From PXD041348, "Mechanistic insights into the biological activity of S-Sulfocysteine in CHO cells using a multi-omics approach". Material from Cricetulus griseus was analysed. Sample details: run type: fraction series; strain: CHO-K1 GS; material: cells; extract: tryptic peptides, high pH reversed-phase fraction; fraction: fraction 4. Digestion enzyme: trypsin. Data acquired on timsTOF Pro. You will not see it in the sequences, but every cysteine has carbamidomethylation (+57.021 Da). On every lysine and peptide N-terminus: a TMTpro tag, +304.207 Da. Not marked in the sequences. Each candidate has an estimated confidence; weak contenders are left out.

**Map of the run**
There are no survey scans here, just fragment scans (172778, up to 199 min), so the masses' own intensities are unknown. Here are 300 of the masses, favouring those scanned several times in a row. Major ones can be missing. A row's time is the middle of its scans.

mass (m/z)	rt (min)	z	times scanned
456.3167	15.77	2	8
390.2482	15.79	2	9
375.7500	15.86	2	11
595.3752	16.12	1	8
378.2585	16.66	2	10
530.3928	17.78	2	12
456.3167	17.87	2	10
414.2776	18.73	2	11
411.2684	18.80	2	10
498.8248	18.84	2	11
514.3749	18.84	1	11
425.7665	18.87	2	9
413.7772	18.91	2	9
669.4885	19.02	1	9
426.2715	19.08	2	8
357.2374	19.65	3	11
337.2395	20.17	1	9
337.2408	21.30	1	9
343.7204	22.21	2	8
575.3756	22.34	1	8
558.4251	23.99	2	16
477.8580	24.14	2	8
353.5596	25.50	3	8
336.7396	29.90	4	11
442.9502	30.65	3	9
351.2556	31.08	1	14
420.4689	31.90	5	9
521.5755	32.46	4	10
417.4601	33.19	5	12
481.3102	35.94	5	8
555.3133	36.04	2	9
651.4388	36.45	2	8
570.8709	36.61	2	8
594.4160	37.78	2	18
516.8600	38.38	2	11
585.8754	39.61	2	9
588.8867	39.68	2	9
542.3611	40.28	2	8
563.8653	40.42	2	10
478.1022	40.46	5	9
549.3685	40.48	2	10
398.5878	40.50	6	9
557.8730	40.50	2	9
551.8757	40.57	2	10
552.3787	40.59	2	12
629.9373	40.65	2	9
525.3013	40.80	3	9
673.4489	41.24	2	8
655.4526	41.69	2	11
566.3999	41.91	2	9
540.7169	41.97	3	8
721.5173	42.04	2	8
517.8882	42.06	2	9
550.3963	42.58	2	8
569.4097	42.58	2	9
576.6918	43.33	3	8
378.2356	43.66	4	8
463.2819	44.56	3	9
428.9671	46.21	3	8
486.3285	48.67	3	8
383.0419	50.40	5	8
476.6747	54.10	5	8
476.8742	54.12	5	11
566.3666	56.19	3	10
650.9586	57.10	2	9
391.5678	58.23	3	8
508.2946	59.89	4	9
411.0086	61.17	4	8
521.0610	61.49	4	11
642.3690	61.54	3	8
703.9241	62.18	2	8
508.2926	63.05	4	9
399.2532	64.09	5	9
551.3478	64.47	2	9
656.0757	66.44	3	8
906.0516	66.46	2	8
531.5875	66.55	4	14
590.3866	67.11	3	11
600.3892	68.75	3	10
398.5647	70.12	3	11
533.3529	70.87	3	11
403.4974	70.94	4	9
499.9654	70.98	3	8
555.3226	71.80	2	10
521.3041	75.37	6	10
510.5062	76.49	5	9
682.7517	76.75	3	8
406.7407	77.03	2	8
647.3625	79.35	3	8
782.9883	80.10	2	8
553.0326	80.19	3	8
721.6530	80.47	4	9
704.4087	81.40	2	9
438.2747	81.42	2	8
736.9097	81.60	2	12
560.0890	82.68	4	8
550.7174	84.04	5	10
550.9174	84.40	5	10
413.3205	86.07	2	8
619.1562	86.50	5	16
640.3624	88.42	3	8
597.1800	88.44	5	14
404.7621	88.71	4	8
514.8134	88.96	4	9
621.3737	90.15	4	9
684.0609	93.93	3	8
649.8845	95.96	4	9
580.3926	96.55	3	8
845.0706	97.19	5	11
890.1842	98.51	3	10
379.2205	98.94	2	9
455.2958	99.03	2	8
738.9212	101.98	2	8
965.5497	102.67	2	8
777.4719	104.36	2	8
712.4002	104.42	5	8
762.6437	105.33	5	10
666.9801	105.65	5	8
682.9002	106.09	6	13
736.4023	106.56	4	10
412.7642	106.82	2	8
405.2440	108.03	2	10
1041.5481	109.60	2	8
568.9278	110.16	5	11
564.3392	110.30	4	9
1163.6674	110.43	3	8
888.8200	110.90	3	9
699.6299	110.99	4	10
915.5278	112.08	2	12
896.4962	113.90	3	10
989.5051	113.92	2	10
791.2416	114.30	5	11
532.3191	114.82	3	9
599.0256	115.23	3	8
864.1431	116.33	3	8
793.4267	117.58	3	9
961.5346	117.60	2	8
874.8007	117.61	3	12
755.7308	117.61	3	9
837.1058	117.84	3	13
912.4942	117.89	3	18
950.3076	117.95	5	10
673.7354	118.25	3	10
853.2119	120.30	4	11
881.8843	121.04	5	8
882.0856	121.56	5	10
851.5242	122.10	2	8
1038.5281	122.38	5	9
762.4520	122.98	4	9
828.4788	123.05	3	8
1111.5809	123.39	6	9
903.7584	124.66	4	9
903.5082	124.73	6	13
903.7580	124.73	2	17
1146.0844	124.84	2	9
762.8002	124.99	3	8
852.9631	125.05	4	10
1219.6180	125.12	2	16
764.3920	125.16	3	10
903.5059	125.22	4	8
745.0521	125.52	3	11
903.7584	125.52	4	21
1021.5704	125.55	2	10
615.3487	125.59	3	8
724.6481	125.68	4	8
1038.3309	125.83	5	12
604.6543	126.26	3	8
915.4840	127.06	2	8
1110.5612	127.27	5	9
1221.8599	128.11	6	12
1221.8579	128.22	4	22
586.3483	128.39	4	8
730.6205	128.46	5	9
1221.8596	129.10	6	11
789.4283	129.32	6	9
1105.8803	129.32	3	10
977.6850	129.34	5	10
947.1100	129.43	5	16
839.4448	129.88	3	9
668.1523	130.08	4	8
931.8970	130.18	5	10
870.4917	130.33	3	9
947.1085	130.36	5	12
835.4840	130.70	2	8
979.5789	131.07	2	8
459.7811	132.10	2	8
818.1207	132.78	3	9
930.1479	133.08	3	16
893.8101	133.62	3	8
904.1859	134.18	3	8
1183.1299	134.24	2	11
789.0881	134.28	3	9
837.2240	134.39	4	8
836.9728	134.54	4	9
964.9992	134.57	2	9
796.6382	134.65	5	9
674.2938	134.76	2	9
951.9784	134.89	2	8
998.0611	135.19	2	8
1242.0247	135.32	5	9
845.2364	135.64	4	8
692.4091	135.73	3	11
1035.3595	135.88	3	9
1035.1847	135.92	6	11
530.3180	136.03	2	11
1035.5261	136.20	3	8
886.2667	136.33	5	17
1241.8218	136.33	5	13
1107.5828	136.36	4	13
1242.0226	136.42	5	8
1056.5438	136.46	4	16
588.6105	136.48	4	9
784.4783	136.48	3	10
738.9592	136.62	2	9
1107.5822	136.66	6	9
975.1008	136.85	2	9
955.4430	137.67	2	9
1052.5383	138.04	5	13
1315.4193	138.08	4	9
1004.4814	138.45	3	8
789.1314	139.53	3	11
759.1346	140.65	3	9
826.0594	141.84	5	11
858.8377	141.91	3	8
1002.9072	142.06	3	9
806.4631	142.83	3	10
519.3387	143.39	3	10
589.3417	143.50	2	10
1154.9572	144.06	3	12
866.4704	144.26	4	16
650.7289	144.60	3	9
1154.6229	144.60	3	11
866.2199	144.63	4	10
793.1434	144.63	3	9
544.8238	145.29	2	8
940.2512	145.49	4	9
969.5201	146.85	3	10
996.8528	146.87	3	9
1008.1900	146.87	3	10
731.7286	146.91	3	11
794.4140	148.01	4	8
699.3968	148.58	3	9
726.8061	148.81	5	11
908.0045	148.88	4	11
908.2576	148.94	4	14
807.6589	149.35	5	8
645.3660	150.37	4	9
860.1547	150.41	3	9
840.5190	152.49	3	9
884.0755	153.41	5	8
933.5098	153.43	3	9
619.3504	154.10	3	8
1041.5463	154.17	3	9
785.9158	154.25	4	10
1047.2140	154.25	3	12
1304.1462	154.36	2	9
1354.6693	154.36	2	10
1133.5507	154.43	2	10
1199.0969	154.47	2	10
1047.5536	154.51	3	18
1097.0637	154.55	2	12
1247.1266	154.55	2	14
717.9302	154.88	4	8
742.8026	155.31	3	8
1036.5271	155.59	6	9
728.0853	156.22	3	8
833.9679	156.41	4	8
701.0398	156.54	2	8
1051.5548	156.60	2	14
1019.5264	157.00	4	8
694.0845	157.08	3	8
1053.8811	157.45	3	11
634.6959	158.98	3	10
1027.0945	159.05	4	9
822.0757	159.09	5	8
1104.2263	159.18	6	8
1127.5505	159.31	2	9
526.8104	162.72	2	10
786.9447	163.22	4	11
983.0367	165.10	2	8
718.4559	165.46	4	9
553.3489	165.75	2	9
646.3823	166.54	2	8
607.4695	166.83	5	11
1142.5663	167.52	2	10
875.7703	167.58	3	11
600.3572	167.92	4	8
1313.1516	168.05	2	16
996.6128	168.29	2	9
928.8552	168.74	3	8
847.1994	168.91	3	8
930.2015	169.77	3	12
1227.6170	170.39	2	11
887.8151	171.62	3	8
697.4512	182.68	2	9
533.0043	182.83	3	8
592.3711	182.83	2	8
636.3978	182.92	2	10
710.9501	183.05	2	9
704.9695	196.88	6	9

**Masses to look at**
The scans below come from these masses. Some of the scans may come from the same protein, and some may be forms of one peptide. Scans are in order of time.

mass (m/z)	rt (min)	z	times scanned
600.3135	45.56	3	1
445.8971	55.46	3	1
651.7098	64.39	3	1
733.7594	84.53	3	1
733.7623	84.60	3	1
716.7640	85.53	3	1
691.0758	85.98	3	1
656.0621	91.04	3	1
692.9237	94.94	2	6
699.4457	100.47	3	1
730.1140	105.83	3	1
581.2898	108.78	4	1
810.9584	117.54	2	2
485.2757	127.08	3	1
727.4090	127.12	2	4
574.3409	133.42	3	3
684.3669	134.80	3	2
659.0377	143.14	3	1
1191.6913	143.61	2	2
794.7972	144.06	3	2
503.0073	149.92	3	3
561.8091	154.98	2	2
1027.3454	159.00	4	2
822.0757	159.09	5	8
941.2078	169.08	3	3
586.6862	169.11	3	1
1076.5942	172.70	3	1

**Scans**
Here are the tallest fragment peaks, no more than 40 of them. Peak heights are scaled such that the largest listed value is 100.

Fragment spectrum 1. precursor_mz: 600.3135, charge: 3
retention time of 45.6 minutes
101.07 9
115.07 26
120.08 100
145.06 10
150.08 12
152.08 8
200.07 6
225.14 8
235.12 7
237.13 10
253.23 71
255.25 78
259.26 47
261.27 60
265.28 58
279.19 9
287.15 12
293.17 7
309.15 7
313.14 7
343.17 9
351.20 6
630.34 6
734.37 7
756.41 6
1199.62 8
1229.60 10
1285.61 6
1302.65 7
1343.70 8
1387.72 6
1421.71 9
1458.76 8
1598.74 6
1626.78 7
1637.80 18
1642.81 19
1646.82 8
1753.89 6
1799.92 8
Shortlist: unassigned

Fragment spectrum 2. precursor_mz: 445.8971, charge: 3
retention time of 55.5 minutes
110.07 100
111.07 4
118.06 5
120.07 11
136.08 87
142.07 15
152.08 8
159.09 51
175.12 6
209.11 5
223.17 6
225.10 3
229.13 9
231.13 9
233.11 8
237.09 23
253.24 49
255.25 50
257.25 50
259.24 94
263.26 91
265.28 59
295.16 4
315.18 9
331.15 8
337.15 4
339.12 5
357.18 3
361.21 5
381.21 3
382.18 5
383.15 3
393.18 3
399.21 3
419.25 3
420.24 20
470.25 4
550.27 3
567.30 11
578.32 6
Shortlist:
#1 DWYPAHSR (confidence 98%)
Annotation: 110.07 -> immonium H, 136.08 -> immonium Y, 159.09 -> immonium W, 420.24 -> b1, 567.30 -> y5, 578.32 -> a2, 382.18 -> y3-17, 470.25 -> y4, 111.07 -> immonium H isotope, 399.21 -> y3, 550.27 -> y5-17, 393.18 -> PAHS internal

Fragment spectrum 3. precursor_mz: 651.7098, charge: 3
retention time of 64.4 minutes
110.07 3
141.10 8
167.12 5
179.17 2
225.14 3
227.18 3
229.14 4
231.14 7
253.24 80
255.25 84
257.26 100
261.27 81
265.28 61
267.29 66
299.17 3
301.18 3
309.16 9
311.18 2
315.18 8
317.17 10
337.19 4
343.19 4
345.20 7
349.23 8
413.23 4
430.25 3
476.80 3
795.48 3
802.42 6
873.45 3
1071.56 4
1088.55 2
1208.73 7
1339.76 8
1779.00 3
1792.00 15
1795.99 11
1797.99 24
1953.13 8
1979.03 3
Shortlist:
#1 KGASQAGMLAPGTR (confidence 90%)
Annotation: 1339.76 -> b8, 1208.73 -> b7, 802.42 -> y8, 1779.00 -> b13, 873.45 -> y9, 476.80 -> b4(2+), 299.17 -> y6-17(2+), 430.25 -> y4, 1088.55 -> y11

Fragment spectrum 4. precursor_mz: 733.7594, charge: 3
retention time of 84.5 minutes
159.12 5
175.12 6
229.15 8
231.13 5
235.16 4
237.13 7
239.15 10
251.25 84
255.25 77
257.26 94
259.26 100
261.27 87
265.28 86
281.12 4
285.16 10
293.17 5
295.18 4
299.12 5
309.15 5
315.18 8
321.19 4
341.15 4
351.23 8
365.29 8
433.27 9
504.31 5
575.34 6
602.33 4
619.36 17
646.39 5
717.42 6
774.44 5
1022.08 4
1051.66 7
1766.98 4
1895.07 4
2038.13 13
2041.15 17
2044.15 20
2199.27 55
Shortlist:
#1 QAAAAGSTSVKPIFSR (confidence 90%)
Annotation: 2199.27 -> prec, 619.36 -> y5, 433.27 -> b1, 1051.66 -> y6, 175.12 -> y1, 575.34 -> b3, 717.42 -> b5, 646.39 -> b4, 774.44 -> b6, 504.31 -> b2, 1766.98 -> y15, 602.33 -> y5-17

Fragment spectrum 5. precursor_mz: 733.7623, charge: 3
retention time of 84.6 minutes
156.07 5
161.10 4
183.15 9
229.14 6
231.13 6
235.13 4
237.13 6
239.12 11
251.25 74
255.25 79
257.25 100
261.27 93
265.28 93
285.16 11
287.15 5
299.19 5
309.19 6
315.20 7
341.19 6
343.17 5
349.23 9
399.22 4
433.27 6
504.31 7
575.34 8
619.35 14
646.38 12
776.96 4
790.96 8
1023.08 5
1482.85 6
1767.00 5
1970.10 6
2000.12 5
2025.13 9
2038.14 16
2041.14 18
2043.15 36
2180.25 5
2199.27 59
The same precursor as scan 4 and at about the same time. Recurring here: that scan's b1, b2, b3, b4, y5 and y15.
Shortlist:
#1 QAAAAGSTSVKPIFSR (confidence 90%)
Annotation: 2199.27 -> prec, 619.35 -> y5, 646.38 -> b4, 575.34 -> b3, 790.96 -> b11(2+), 504.31 -> b2, 433.27 -> b1, 1482.85 -> y11, 1767.00 -> y15

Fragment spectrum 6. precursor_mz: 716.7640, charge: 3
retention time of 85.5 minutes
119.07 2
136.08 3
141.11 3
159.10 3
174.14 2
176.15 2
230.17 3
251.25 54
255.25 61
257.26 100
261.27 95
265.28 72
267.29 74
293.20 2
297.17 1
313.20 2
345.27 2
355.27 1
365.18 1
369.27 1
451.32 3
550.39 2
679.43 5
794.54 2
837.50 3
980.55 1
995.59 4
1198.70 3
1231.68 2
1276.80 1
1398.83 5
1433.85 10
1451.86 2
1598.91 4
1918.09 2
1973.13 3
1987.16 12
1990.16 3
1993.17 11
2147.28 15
Shortlist:
#1 KGPSYGLSAEVK (confidence 90%)
Annotation: 679.43 -> y3, 1398.83 -> b8, 1598.91 -> b10, 837.50 -> y5, 451.32 -> y1, 1198.70 -> b6, 136.08 -> immonium Y, 550.39 -> y2, 1451.86 -> b9-18, 794.54 -> b2, 369.27 -> b1(2+)

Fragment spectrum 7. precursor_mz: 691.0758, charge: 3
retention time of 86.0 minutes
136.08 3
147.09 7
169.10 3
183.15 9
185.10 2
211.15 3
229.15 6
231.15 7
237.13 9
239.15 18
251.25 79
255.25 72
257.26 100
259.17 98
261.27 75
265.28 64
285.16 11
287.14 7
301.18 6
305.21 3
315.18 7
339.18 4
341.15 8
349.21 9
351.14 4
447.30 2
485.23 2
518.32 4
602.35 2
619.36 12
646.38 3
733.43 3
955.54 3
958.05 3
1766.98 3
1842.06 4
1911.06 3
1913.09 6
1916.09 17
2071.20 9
Compared with scan 4, the neutral mass is about 128.05 Da lighter. Shared peaks include scan 4's y5. Moved by the same mass: that scan's b3 to 447.30 (b2 here), b4 to 518.32 (b3 here), b6 to 646.38 (b5 here).
Shortlist:
#1 AAAAGSTSVKPIFSR (confidence 60%)
#2 none of these (confidence 40%)
Annotation: 619.36 -> y5, 301.18 -> y5-18(2+), 518.32 -> b3, 646.38 -> b5, 733.43 -> y11-17(2+), 305.21 -> cleaved tag, 447.30 -> b2

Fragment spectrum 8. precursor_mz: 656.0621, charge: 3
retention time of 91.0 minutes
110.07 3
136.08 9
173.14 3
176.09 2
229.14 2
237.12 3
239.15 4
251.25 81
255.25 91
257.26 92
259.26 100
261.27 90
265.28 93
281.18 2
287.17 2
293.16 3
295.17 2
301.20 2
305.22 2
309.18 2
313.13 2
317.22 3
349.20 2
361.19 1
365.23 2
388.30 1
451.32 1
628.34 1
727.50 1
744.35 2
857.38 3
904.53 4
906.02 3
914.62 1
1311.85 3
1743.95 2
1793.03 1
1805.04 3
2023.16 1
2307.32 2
Shortlist:
#1 YCDNLLKK (confidence 90%)
Annotation: 136.08 -> immonium Y, 857.38 -> b4, 305.22 -> cleaved tag, 451.32 -> y1

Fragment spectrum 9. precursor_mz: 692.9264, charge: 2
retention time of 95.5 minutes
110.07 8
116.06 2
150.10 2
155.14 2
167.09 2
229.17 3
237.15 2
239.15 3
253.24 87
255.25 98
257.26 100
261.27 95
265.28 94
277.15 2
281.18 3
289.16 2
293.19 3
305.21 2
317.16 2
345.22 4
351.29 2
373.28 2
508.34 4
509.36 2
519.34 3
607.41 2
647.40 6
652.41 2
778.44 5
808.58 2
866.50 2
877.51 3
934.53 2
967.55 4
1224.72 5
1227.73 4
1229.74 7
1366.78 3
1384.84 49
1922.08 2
Shortlist:
#1 LTQMVGK (confidence 90%)
Annotation: 1384.84 -> prec, 647.40 -> b3, 778.44 -> b4, 508.34 -> y2, 967.55 -> y6, 877.51 -> b5, 519.34 -> b2, 934.53 -> b6, 607.41 -> y3, 305.21 -> cleaved tag, 866.50 -> y5

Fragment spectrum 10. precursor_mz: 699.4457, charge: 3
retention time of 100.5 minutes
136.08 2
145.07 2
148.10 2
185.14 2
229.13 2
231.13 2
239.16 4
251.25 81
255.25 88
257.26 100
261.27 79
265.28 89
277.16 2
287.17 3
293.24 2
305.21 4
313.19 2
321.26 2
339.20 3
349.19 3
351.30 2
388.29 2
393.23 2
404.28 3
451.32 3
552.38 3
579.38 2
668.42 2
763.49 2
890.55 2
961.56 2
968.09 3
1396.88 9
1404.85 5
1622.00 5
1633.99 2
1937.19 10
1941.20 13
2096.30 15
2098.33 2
Shortlist:
#1 VAPSKLEALQK (confidence 80%)
#2 none of these (confidence 20%)
Annotation: 1404.85 -> b8, 1622.00 -> y9, 305.21 -> cleaved tag, 451.32 -> y1, 404.28 -> b1, 763.49 -> y4, 579.38 -> y2

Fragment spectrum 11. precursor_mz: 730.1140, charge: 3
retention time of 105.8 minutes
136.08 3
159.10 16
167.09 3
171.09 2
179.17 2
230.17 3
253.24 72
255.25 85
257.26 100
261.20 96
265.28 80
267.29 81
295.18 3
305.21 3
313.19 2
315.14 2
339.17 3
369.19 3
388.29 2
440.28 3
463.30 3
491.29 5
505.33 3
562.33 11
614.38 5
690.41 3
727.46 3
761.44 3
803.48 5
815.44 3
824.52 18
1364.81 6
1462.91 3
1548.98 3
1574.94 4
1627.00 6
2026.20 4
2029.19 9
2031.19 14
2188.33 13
Shortlist:
#1 WAPSSVKPIYK (confidence 90%)
Annotation: 824.52 -> y4, 562.33 -> b2, 1364.81 -> b7, 1627.00 -> y9, 614.38 -> y2, 491.29 -> b1, 1574.94 -> b9, 305.21 -> cleaved tag, 463.30 -> a1, 136.08 -> immonium Y, 727.46 -> y3

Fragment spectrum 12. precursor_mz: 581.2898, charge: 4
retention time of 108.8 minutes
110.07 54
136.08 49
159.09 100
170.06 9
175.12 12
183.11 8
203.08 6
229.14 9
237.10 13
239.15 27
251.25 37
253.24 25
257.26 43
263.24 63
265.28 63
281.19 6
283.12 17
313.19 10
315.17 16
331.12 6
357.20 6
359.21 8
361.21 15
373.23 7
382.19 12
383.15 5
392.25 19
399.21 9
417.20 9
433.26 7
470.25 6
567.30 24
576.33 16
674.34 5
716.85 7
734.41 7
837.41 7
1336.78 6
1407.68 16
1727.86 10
Relative to scan 2, this peptide measures about 986.46 Da heavier. Shared peaks include scan 2's y3, y4 and y5.
Shortlist:
#1 SPSWEPFRDWYPAHSR (confidence 90%)
Annotation: 159.09 -> immonium W, 110.07 -> immonium H, 136.08 -> immonium Y, 567.30 -> y5, 392.25 -> b1, 576.33 -> b3, 175.12 -> y1, 399.21 -> y3, 470.25 -> y4

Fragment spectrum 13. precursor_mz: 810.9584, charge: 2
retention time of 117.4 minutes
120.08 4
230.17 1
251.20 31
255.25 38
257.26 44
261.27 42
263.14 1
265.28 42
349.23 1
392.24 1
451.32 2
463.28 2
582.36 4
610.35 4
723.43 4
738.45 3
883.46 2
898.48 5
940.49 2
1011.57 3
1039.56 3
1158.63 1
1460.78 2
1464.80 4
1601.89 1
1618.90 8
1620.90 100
Shortlist:
#1 SAFLCGVMK (confidence 90%)
Annotation: 1620.90 -> prec, 898.48 -> y5, 723.43 -> b4, 582.36 -> y2, 120.08 -> immonium F, 610.35 -> b3, 1039.56 -> b7, 1011.57 -> y6, 738.45 -> y4, 883.46 -> b5, 451.32 -> y1, 940.49 -> b6, 463.28 -> b2, 392.24 -> b1, 1158.63 -> y7

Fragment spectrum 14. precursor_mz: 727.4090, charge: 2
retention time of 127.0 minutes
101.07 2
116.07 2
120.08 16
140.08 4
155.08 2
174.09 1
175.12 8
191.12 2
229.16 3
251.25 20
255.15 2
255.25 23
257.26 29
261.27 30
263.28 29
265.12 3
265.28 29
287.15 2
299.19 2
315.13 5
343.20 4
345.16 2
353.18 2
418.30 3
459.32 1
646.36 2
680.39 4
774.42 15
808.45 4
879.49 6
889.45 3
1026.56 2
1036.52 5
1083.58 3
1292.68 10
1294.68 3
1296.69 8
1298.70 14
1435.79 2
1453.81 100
Shortlist:
#1 LFDQAFGVPR (confidence 99%)
Annotation: 1453.81 -> prec, 120.08 -> immonium F, 774.42 -> y7, 175.12 -> y1, 879.49 -> b5, 1036.52 -> y9, 680.39 -> b3, 808.45 -> b4, 1083.58 -> b7, 889.45 -> y8, 418.30 -> b1, 255.15 -> y2-17, 1026.56 -> b6, 101.07 -> immonium Q, 646.36 -> y6

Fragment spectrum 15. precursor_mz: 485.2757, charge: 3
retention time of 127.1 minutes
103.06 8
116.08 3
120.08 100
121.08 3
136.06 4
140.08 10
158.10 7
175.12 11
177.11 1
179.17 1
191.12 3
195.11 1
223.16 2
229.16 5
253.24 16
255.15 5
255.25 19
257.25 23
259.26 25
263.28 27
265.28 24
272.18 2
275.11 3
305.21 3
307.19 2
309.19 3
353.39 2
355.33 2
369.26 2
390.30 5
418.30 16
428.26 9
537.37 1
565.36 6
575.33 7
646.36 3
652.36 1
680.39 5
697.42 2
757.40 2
Same neutral mass as scan 14, at another charge and at about the same time. Recurring here: scan 14's b1, b3 and y6.
Shortlist:
#1 LFDQAFGVPR (confidence 99%)
Annotation: 120.08 -> immonium F, 418.30 -> b1, 428.26 -> y4, 575.33 -> y5, 158.10 -> y1-17, 565.36 -> b2, 390.30 -> a1, 255.15 -> y2-17, 680.39 -> b3, 305.21 -> cleaved tag, 646.36 -> y6, 757.40 -> y7-17, 272.18 -> y2, 537.37 -> a2

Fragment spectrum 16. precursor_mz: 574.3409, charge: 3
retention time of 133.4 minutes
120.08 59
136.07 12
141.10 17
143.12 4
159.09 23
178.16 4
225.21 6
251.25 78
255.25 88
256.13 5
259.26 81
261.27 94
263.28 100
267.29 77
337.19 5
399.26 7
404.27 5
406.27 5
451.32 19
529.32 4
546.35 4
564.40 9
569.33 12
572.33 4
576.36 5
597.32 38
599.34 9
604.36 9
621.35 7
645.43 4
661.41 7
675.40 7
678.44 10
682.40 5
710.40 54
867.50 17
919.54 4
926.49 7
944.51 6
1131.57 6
Shortlist:
#1 EYLFSVNIK (confidence 99%)
Annotation: 120.08 -> immonium F, 710.40 -> b3, 597.32 -> b2, 451.32 -> y1, 569.33 -> a2, 136.07 -> immonium Y, 678.44 -> y3, 564.40 -> y2, 661.41 -> y3-17, 926.49 -> b5-18, 944.51 -> b5, 406.27 -> a1, 682.40 -> a3

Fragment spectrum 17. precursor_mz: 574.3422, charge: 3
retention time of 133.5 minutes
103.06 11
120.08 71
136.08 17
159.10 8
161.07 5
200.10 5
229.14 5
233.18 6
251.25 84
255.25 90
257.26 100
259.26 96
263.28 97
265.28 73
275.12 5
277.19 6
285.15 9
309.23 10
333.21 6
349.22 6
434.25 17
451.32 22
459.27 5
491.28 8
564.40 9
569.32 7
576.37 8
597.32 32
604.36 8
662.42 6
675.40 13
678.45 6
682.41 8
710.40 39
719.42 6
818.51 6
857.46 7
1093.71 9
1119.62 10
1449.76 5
Same precursor as scan 16 and at about the same time. The peaks in common include scan 16's b2, b3, y1, y2 and y3.
Shortlist:
#1 EYLFSVNIK (confidence 99%)
Annotation: 120.08 -> immonium F, 710.40 -> b3, 597.32 -> b2, 451.32 -> y1, 136.08 -> immonium Y, 434.25 -> b1, 564.40 -> y2, 682.41 -> a3, 857.46 -> b4, 569.32 -> a2, 678.45 -> y3
Probable second peptide in the scan: EGIAQTVFLGLNR, charge 3, m/z 574.66; its peaks: 459.27 -> y4, 491.28 -> b2, 604.36 -> b3, 675.40 -> b4, 719.42 -> y6

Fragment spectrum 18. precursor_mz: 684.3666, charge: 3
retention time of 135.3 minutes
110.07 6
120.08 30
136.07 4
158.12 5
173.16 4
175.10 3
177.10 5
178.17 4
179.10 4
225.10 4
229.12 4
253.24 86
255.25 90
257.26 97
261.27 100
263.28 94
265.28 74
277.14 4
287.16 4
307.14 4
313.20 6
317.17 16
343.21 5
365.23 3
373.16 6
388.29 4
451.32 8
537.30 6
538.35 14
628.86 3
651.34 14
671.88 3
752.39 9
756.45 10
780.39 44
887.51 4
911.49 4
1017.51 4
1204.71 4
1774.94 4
Shortlist:
#1 TMNEPWTMAFSK (confidence 90%)
Annotation: 780.39 -> b4, 120.08 -> immonium F, 651.34 -> b3, 538.35 -> y2, 756.45 -> y4, 451.32 -> y1, 537.30 -> b2, 343.21 -> y3(2+), 887.51 -> y5

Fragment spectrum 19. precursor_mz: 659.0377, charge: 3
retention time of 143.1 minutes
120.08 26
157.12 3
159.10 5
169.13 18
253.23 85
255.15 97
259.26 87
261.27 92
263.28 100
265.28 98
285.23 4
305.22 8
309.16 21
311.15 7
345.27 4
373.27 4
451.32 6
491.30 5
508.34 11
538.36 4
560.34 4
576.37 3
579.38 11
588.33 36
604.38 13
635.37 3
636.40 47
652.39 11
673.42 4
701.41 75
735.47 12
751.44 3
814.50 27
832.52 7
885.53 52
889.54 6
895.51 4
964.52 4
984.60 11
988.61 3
Shortlist:
#1 WLFSGSMPINSK (confidence 90%)
Annotation: 120.08 -> immonium F, 604.38 -> b2, 652.39 -> y3, 451.32 -> y1, 491.30 -> b1, 895.51 -> b5, 964.52 -> b6-18, 635.37 -> y3-17, 751.44 -> b3, 576.37 -> a2

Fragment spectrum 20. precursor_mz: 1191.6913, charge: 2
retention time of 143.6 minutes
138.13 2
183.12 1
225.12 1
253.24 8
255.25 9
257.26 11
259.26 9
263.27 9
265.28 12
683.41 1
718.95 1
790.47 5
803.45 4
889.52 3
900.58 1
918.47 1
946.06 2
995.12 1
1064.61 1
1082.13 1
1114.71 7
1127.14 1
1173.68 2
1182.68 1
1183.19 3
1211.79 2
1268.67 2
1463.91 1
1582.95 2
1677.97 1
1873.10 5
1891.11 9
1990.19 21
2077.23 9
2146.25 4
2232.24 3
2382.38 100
Shortlist:
#1 KYTLPPGVDPTLVSSSL (confidence 99%)
Annotation: 2382.38 -> prec, 1990.19 -> b13, 1891.11 -> b12, 2077.23 -> b14, 1114.71 -> b4, 1873.10 -> b12-18, 790.47 -> b9(2+), 803.45 -> y8, 2146.25 -> b15-18, 1183.19 -> prec-17(2+), 889.52 -> b11(2+), 1268.67 -> y13, 946.06 -> b12(2+), 918.47 -> y9, 900.58 -> b2, 1182.68 -> prec-18(2+)

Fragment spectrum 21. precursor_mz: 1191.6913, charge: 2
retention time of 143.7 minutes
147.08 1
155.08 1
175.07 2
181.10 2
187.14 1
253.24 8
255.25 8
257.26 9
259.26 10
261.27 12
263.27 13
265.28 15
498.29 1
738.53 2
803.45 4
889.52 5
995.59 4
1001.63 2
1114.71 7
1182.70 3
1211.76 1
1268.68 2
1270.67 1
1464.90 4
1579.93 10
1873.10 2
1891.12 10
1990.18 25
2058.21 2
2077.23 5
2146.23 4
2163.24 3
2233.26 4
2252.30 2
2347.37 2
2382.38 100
Same precursor as scan 20 and at about the same time. Recurring here: scan 20's b4, b11(2+), b12, b13, b14, y8 and y13.
Shortlist:
#1 KYTLPPGVDPTLVSSSL (confidence 99%)
Annotation: 2382.38 -> prec, 1990.18 -> b13, 1579.93 -> b9, 1891.12 -> b12, 1114.71 -> b4, 2077.23 -> b14, 889.52 -> b11(2+), 2146.23 -> b15-18, 995.59 -> b13(2+), 2233.26 -> b16-18, 1464.90 -> b8, 803.45 -> y8, 1182.70 -> prec-18(2+), 1268.68 -> y13, 1873.10 -> b12-18, 1001.63 -> b3, 1211.76 -> b5, 498.29 -> PTLVS internal

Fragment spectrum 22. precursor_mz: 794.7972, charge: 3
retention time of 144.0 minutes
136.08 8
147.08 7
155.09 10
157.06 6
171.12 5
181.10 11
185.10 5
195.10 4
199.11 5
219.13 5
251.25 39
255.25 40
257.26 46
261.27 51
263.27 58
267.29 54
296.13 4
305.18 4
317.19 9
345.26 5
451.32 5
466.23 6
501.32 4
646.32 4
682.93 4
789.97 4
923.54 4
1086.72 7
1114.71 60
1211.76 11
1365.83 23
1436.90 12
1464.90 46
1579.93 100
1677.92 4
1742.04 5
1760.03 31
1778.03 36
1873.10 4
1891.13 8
The same neutral mass as scan 21, at another charge and at about the same time. Shared peaks include scan 21's b4, b5, b8, b9 and b12.
Shortlist:
#1 KYTLPPGVDPTLVSSSL (confidence 99%)
Annotation: 1579.93 -> b9, 1114.71 -> b4, 1464.90 -> b8, 1778.03 -> b11, 1760.03 -> b11-18, 1365.83 -> b7, 1436.90 -> a8, 1211.76 -> b5, 136.08 -> immonium Y, 1891.13 -> b12, 1086.72 -> a4, 466.23 -> PPGVD internal, 219.13 -> y2, 199.11 -> PT internal, 501.32 -> b3(2+), 1873.10 -> b12-18

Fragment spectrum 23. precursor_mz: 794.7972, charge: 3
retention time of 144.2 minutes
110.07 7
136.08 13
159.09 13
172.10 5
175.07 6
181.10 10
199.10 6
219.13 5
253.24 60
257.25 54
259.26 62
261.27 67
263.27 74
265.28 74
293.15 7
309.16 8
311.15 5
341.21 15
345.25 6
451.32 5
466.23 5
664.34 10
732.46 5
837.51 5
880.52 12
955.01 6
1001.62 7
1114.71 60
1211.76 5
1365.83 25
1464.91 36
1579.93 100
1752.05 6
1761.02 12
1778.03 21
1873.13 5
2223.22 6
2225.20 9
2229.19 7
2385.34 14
Same precursor as scan 22 and at about the same time. Recurring here: that scan's b4, b5, b7, b8, b9, b11 and y2.
Shortlist:
#1 KYTLPPGVDPTLVSSSL (confidence 99%)
Annotation: 1579.93 -> b9, 1114.71 -> b4, 1464.91 -> b8, 1365.83 -> b7, 1778.03 -> b11, 136.08 -> immonium Y, 1761.02 -> b11-17, 880.52 -> b11-18(2+), 1001.62 -> b3, 219.13 -> y2, 1211.76 -> b5, 466.23 -> PPGVD internal

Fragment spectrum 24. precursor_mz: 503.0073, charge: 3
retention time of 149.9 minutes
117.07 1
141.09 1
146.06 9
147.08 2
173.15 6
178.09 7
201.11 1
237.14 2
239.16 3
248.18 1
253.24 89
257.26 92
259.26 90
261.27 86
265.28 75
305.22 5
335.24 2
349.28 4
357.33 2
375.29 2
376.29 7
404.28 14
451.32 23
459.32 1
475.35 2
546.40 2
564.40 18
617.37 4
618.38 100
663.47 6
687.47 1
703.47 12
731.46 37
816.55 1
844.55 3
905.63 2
Shortlist:
#1 VVDLLVIK (confidence 95%)
Annotation: 618.38 -> b3, 731.46 -> b4, 451.32 -> y1, 564.40 -> y2, 404.28 -> b1, 703.47 -> a4, 376.29 -> a1, 663.47 -> y3, 305.22 -> cleaved tag, 844.55 -> b5, 546.40 -> y2-18, 475.35 -> a2, 816.55 -> a5

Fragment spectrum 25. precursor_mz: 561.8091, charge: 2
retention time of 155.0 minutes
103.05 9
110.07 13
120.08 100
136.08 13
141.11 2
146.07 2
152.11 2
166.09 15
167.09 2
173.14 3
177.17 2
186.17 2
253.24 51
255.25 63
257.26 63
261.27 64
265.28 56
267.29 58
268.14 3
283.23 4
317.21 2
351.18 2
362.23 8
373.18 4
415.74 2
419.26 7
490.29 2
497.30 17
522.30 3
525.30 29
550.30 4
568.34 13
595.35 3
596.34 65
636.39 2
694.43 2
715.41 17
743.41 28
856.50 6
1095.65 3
Shortlist:
#1 GYAFITF (confidence 98%)
Annotation: 120.08 -> immonium F, 596.34 -> b3, 525.30 -> b2, 743.41 -> b4, 715.41 -> a4, 497.30 -> a2, 166.09 -> y1, 568.34 -> a3, 136.08 -> immonium Y, 362.23 -> b1, 856.50 -> b5

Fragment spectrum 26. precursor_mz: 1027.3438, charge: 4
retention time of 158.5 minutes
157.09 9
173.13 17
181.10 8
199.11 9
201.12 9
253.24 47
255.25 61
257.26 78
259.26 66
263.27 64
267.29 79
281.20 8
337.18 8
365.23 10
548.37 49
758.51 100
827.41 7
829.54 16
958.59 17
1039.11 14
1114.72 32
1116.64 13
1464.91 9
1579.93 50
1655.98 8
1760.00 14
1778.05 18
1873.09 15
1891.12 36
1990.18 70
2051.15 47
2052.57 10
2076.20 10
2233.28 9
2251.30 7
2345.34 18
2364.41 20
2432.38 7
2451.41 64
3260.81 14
Compared with scan 22, this peptide measures about 1723.98 Da heavier. The peaks in common include that scan's b4, b8, b9, b11 and b12.
Shortlist:
#1 KYTLPPGVDPTLVSSSLSPEGTLTVEAPLPK (confidence 90%)
Annotation: 758.51 -> y4, 1990.18 -> b13, 2451.41 -> b18, 1579.93 -> b9, 548.37 -> y2, 1891.12 -> b12, 1114.72 -> b4, 2364.41 -> b17, 1778.05 -> b11, 958.59 -> y6, 829.54 -> y5, 1873.09 -> b12-18, 1760.00 -> b11-18, 1039.11 -> b14(2+), 3260.81 -> b26-17, 2233.28 -> b16-18, 199.11 -> PT internal, 1464.91 -> b8, 181.10 -> PT-18 internal, 1655.98 -> y13, 2251.30 -> b16

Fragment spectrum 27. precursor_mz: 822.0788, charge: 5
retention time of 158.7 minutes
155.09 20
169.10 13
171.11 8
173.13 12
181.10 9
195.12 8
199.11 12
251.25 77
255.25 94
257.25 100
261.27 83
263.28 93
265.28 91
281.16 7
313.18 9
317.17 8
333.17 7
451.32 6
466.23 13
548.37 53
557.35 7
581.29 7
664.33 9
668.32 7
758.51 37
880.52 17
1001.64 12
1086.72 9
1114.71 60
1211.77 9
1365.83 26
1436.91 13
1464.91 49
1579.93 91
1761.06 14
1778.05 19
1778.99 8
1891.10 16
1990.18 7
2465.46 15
Same neutral mass as scan 26, in a different charge state and at about the same time. The peaks in common include scan 26's b4, b8, b9, b11, b12, b13, y2 and y4.
Shortlist:
#1 KYTLPPGVDPTLVSSSLSPEGTLTVEAPLPK (confidence 90%)
Annotation: 1579.93 -> b9, 1114.71 -> b4, 548.37 -> y2, 1464.91 -> b8, 758.51 -> y4, 1365.83 -> b7, 1778.05 -> b11, 880.52 -> b11-18(2+), 1891.10 -> b12, 1436.91 -> a8, 466.23 -> PPGVD internal, 1001.64 -> b3, 1086.72 -> a4, 1211.77 -> b5, 1990.18 -> b13, 451.32 -> y1

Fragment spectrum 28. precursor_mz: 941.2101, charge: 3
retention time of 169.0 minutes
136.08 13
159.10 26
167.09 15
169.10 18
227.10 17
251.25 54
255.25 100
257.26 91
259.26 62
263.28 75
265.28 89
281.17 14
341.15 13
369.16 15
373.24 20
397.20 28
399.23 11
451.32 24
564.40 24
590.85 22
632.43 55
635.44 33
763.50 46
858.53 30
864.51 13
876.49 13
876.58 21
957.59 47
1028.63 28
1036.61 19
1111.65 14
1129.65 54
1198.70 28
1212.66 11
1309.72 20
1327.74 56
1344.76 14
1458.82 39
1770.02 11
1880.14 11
Shortlist:
#1 EPPFTLPSGLAVYPAILQDGK (confidence 60%)
#2 MSAEASARPLRVGSRVEVIGK (confidence 10%)
#3 none of these (confidence 30%)
The evidence is split between these peptides.
Annotation for the leading candidate: 451.32 -> y1, 136.08 -> immonium Y, 876.49 -> b5, 864.51 -> y5, 1212.66 -> b9-18
Probable second peptide in the scan: ITIPEVATSELVQTCLQAIK, charge 3, m/z 941.55; its peaks: 564.40 -> y2, 632.43 -> b3, 635.44 -> y3, 763.50 -> y4, 858.53 -> b5, 876.58 -> y5, 957.59 -> b6, 1028.63 -> b7, 1036.61 -> y6

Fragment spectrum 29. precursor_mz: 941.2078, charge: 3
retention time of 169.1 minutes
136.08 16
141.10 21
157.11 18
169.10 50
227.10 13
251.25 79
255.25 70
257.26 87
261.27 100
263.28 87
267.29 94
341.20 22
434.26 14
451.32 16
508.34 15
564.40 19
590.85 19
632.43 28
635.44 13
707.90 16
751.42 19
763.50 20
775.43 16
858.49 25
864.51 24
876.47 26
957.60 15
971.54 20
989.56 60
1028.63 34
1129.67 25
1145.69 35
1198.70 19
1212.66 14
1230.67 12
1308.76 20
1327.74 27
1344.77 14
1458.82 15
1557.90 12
Shortlist:
#1 EPPFTLPSGLAVYPAILQDGK (confidence 99%)
Annotation: 989.56 -> b6, 1145.69 -> y8, 876.47 -> b5, 864.51 -> y5, 971.54 -> b6-18, 1308.76 -> y9, 751.42 -> y4, 451.32 -> y1, 775.43 -> b4, 136.08 -> immonium Y, 508.34 -> y2, 434.26 -> b1, 1212.66 -> b9-18, 1230.67 -> b9
Probable second peptide in the scan: ITIPEVATSELVQTCLQAIK, charge 3, m/z 941.55; its peaks: 564.40 -> y2, 632.43 -> b3, 635.44 -> y3, 763.50 -> y4, 1028.63 -> b7, 1557.90 -> b12

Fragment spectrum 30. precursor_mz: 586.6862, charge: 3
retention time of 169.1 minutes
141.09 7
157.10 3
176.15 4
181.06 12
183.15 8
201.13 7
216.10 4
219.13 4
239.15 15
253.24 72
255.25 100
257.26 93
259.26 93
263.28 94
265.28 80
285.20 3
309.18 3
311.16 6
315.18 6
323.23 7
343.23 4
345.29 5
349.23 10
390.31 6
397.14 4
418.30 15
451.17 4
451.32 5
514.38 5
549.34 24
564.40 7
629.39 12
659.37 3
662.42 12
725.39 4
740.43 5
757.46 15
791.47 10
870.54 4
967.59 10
Shortlist:
#1 LMIEPLQDILIR (confidence 99%)
Annotation: 549.34 -> b2, 418.30 -> b1, 757.46 -> y6, 629.39 -> y5, 662.42 -> b3, 967.59 -> y8, 791.47 -> b4, 390.31 -> a1, 514.38 -> y4, 740.43 -> y6-17, 870.54 -> y7

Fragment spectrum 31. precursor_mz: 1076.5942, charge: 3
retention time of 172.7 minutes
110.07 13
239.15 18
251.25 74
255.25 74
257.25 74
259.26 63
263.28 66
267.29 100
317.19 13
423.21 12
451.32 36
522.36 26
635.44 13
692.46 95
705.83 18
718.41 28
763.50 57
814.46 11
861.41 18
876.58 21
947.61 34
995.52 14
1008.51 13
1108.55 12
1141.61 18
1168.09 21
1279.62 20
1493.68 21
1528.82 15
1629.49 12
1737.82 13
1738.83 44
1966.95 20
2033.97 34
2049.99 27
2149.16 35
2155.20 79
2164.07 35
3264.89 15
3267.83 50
Shortlist:
#1 ANDLFENGNMTQVQTTLVALAGLAK (confidence 90%)
Annotation: 692.46 -> y4, 763.50 -> y5, 1738.83 -> b13, 451.32 -> y1, 2164.07 -> b17-18, 947.61 -> y7, 718.41 -> b4, 522.36 -> y2, 876.58 -> y6, 1493.68 -> b11-18, 1279.62 -> b9, 635.44 -> y3, 1108.55 -> b7

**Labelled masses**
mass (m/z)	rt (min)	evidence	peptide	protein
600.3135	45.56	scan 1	unassigned	-
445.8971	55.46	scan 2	DWYPAHSR	Hspb1
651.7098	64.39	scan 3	KGASQAGMLAPGTR	Cnn3
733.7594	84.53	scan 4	QAAAAGSTSVKPIFSR	Ndufa6
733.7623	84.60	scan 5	QAAAAGSTSVKPIFSR	Ndufa6
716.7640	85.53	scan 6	KGPSYGLSAEVK	Cnn3
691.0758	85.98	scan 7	AAAAGSTSVKPIFSR (uncertain)	Ndufa6, if the peptide is right
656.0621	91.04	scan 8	YCDNLLKK	Cul2
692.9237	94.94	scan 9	LTQMVGK	Negative elongation factor complex member B (A0A8C2M7C9)
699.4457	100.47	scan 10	VAPSKLEALQK (uncertain)	Negative elongation factor complex member B (A0A8C2M7C9), if the peptide is right
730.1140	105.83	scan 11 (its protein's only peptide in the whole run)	WAPSSVKPIYK	Large ribosomal subunit protein mL66 (A0A9J7EYW3) (rests on one peptide)
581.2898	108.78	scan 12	SPSWEPFRDWYPAHSR	Hspb1
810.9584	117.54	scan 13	SAFLCGVMK	Heterogeneous nuclear ribonucleoprotein Q (A0A061I7Q1)
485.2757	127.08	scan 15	LFDQAFGVPR	Hspb1
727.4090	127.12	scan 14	LFDQAFGVPR	Hspb1
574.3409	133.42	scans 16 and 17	EYLFSVNIK	Cmtr1
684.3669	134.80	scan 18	TMNEPWTMAFSK	Cmtr1
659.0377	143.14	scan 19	WLFSGSMPINSK	Scyl3
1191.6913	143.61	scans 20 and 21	KYTLPPGVDPTLVSSSL	Hspb1
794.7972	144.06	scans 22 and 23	KYTLPPGVDPTLVSSSL	Hspb1
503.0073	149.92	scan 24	VVDLLVIK	Ndufa6
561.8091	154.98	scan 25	GYAFITF	a variant or close relative of Heterogeneous nuclear ribonucleoprotein Q (A0A061I7Q1)
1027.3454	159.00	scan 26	KYTLPPGVDPTLVSSSLSPEGTLTVEAPLPK	Hspb1
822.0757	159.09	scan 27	KYTLPPGVDPTLVSSSLSPEGTLTVEAPLPK	Hspb1
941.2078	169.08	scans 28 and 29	EPPFTLPSGLAVYPAILQDGK	Scyl3
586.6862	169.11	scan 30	LMIEPLQDILIR	Cul2
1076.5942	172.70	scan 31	ANDLFENGNMTQVQTTLVALAGLAK	Cnn3

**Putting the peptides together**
- Scans 2, 12, 14, 15, 20, 21, 22, 23, 26 and 27: 5 peptides of Heat shock protein beta-1 (Hspb1, A0A8C2QII0). These scans cover residues 13-38 and 149-179 of its 213 residues.
- Scans 3, 6 and 31: 3 peptides of Calponin (Cnn3, A0A3L7IED2). These scans cover residues 6-17, 106-130 and 212-225 of its 330 residues.
- Scans 4, 5 and 24: 2 peptides of NADH dehydrogenase [ubiquinone] 1 alpha subcomplex subunit 6 (Ndufa6, G3I0F4). These scans cover residues 8-23 and 78-85 of its 128 residues. Scan 7 may belong here too.
- Scans 8 and 30: 2 peptides of Cullin-2 (Cul2, G3HT32). These scans cover residues 150-161 and 394-401 of its 745 residues.
- Scans 13 and 25: 2 peptides of Heterogeneous nuclear ribonucleoprotein Q (H671_4g13231, A0A061I7Q1) or of its close relatives.
- Scans 16, 17 and 18: 2 peptides of Cap-specific mRNA (nucleoside-2'-O-)-methyltransferase 1 (Cmtr1, G3HKE3). These scans cover residues 453-461 and 748-759 of its 833 residues.
- Scans 19 and 29: 2 peptides of Protein-associating with the carboxyl-terminal domain of ezrin (Scyl3, A0A8C2LWB9). These scans cover residues 15-35 and 466-477 of its 735 residues. Scan 28 may belong here too.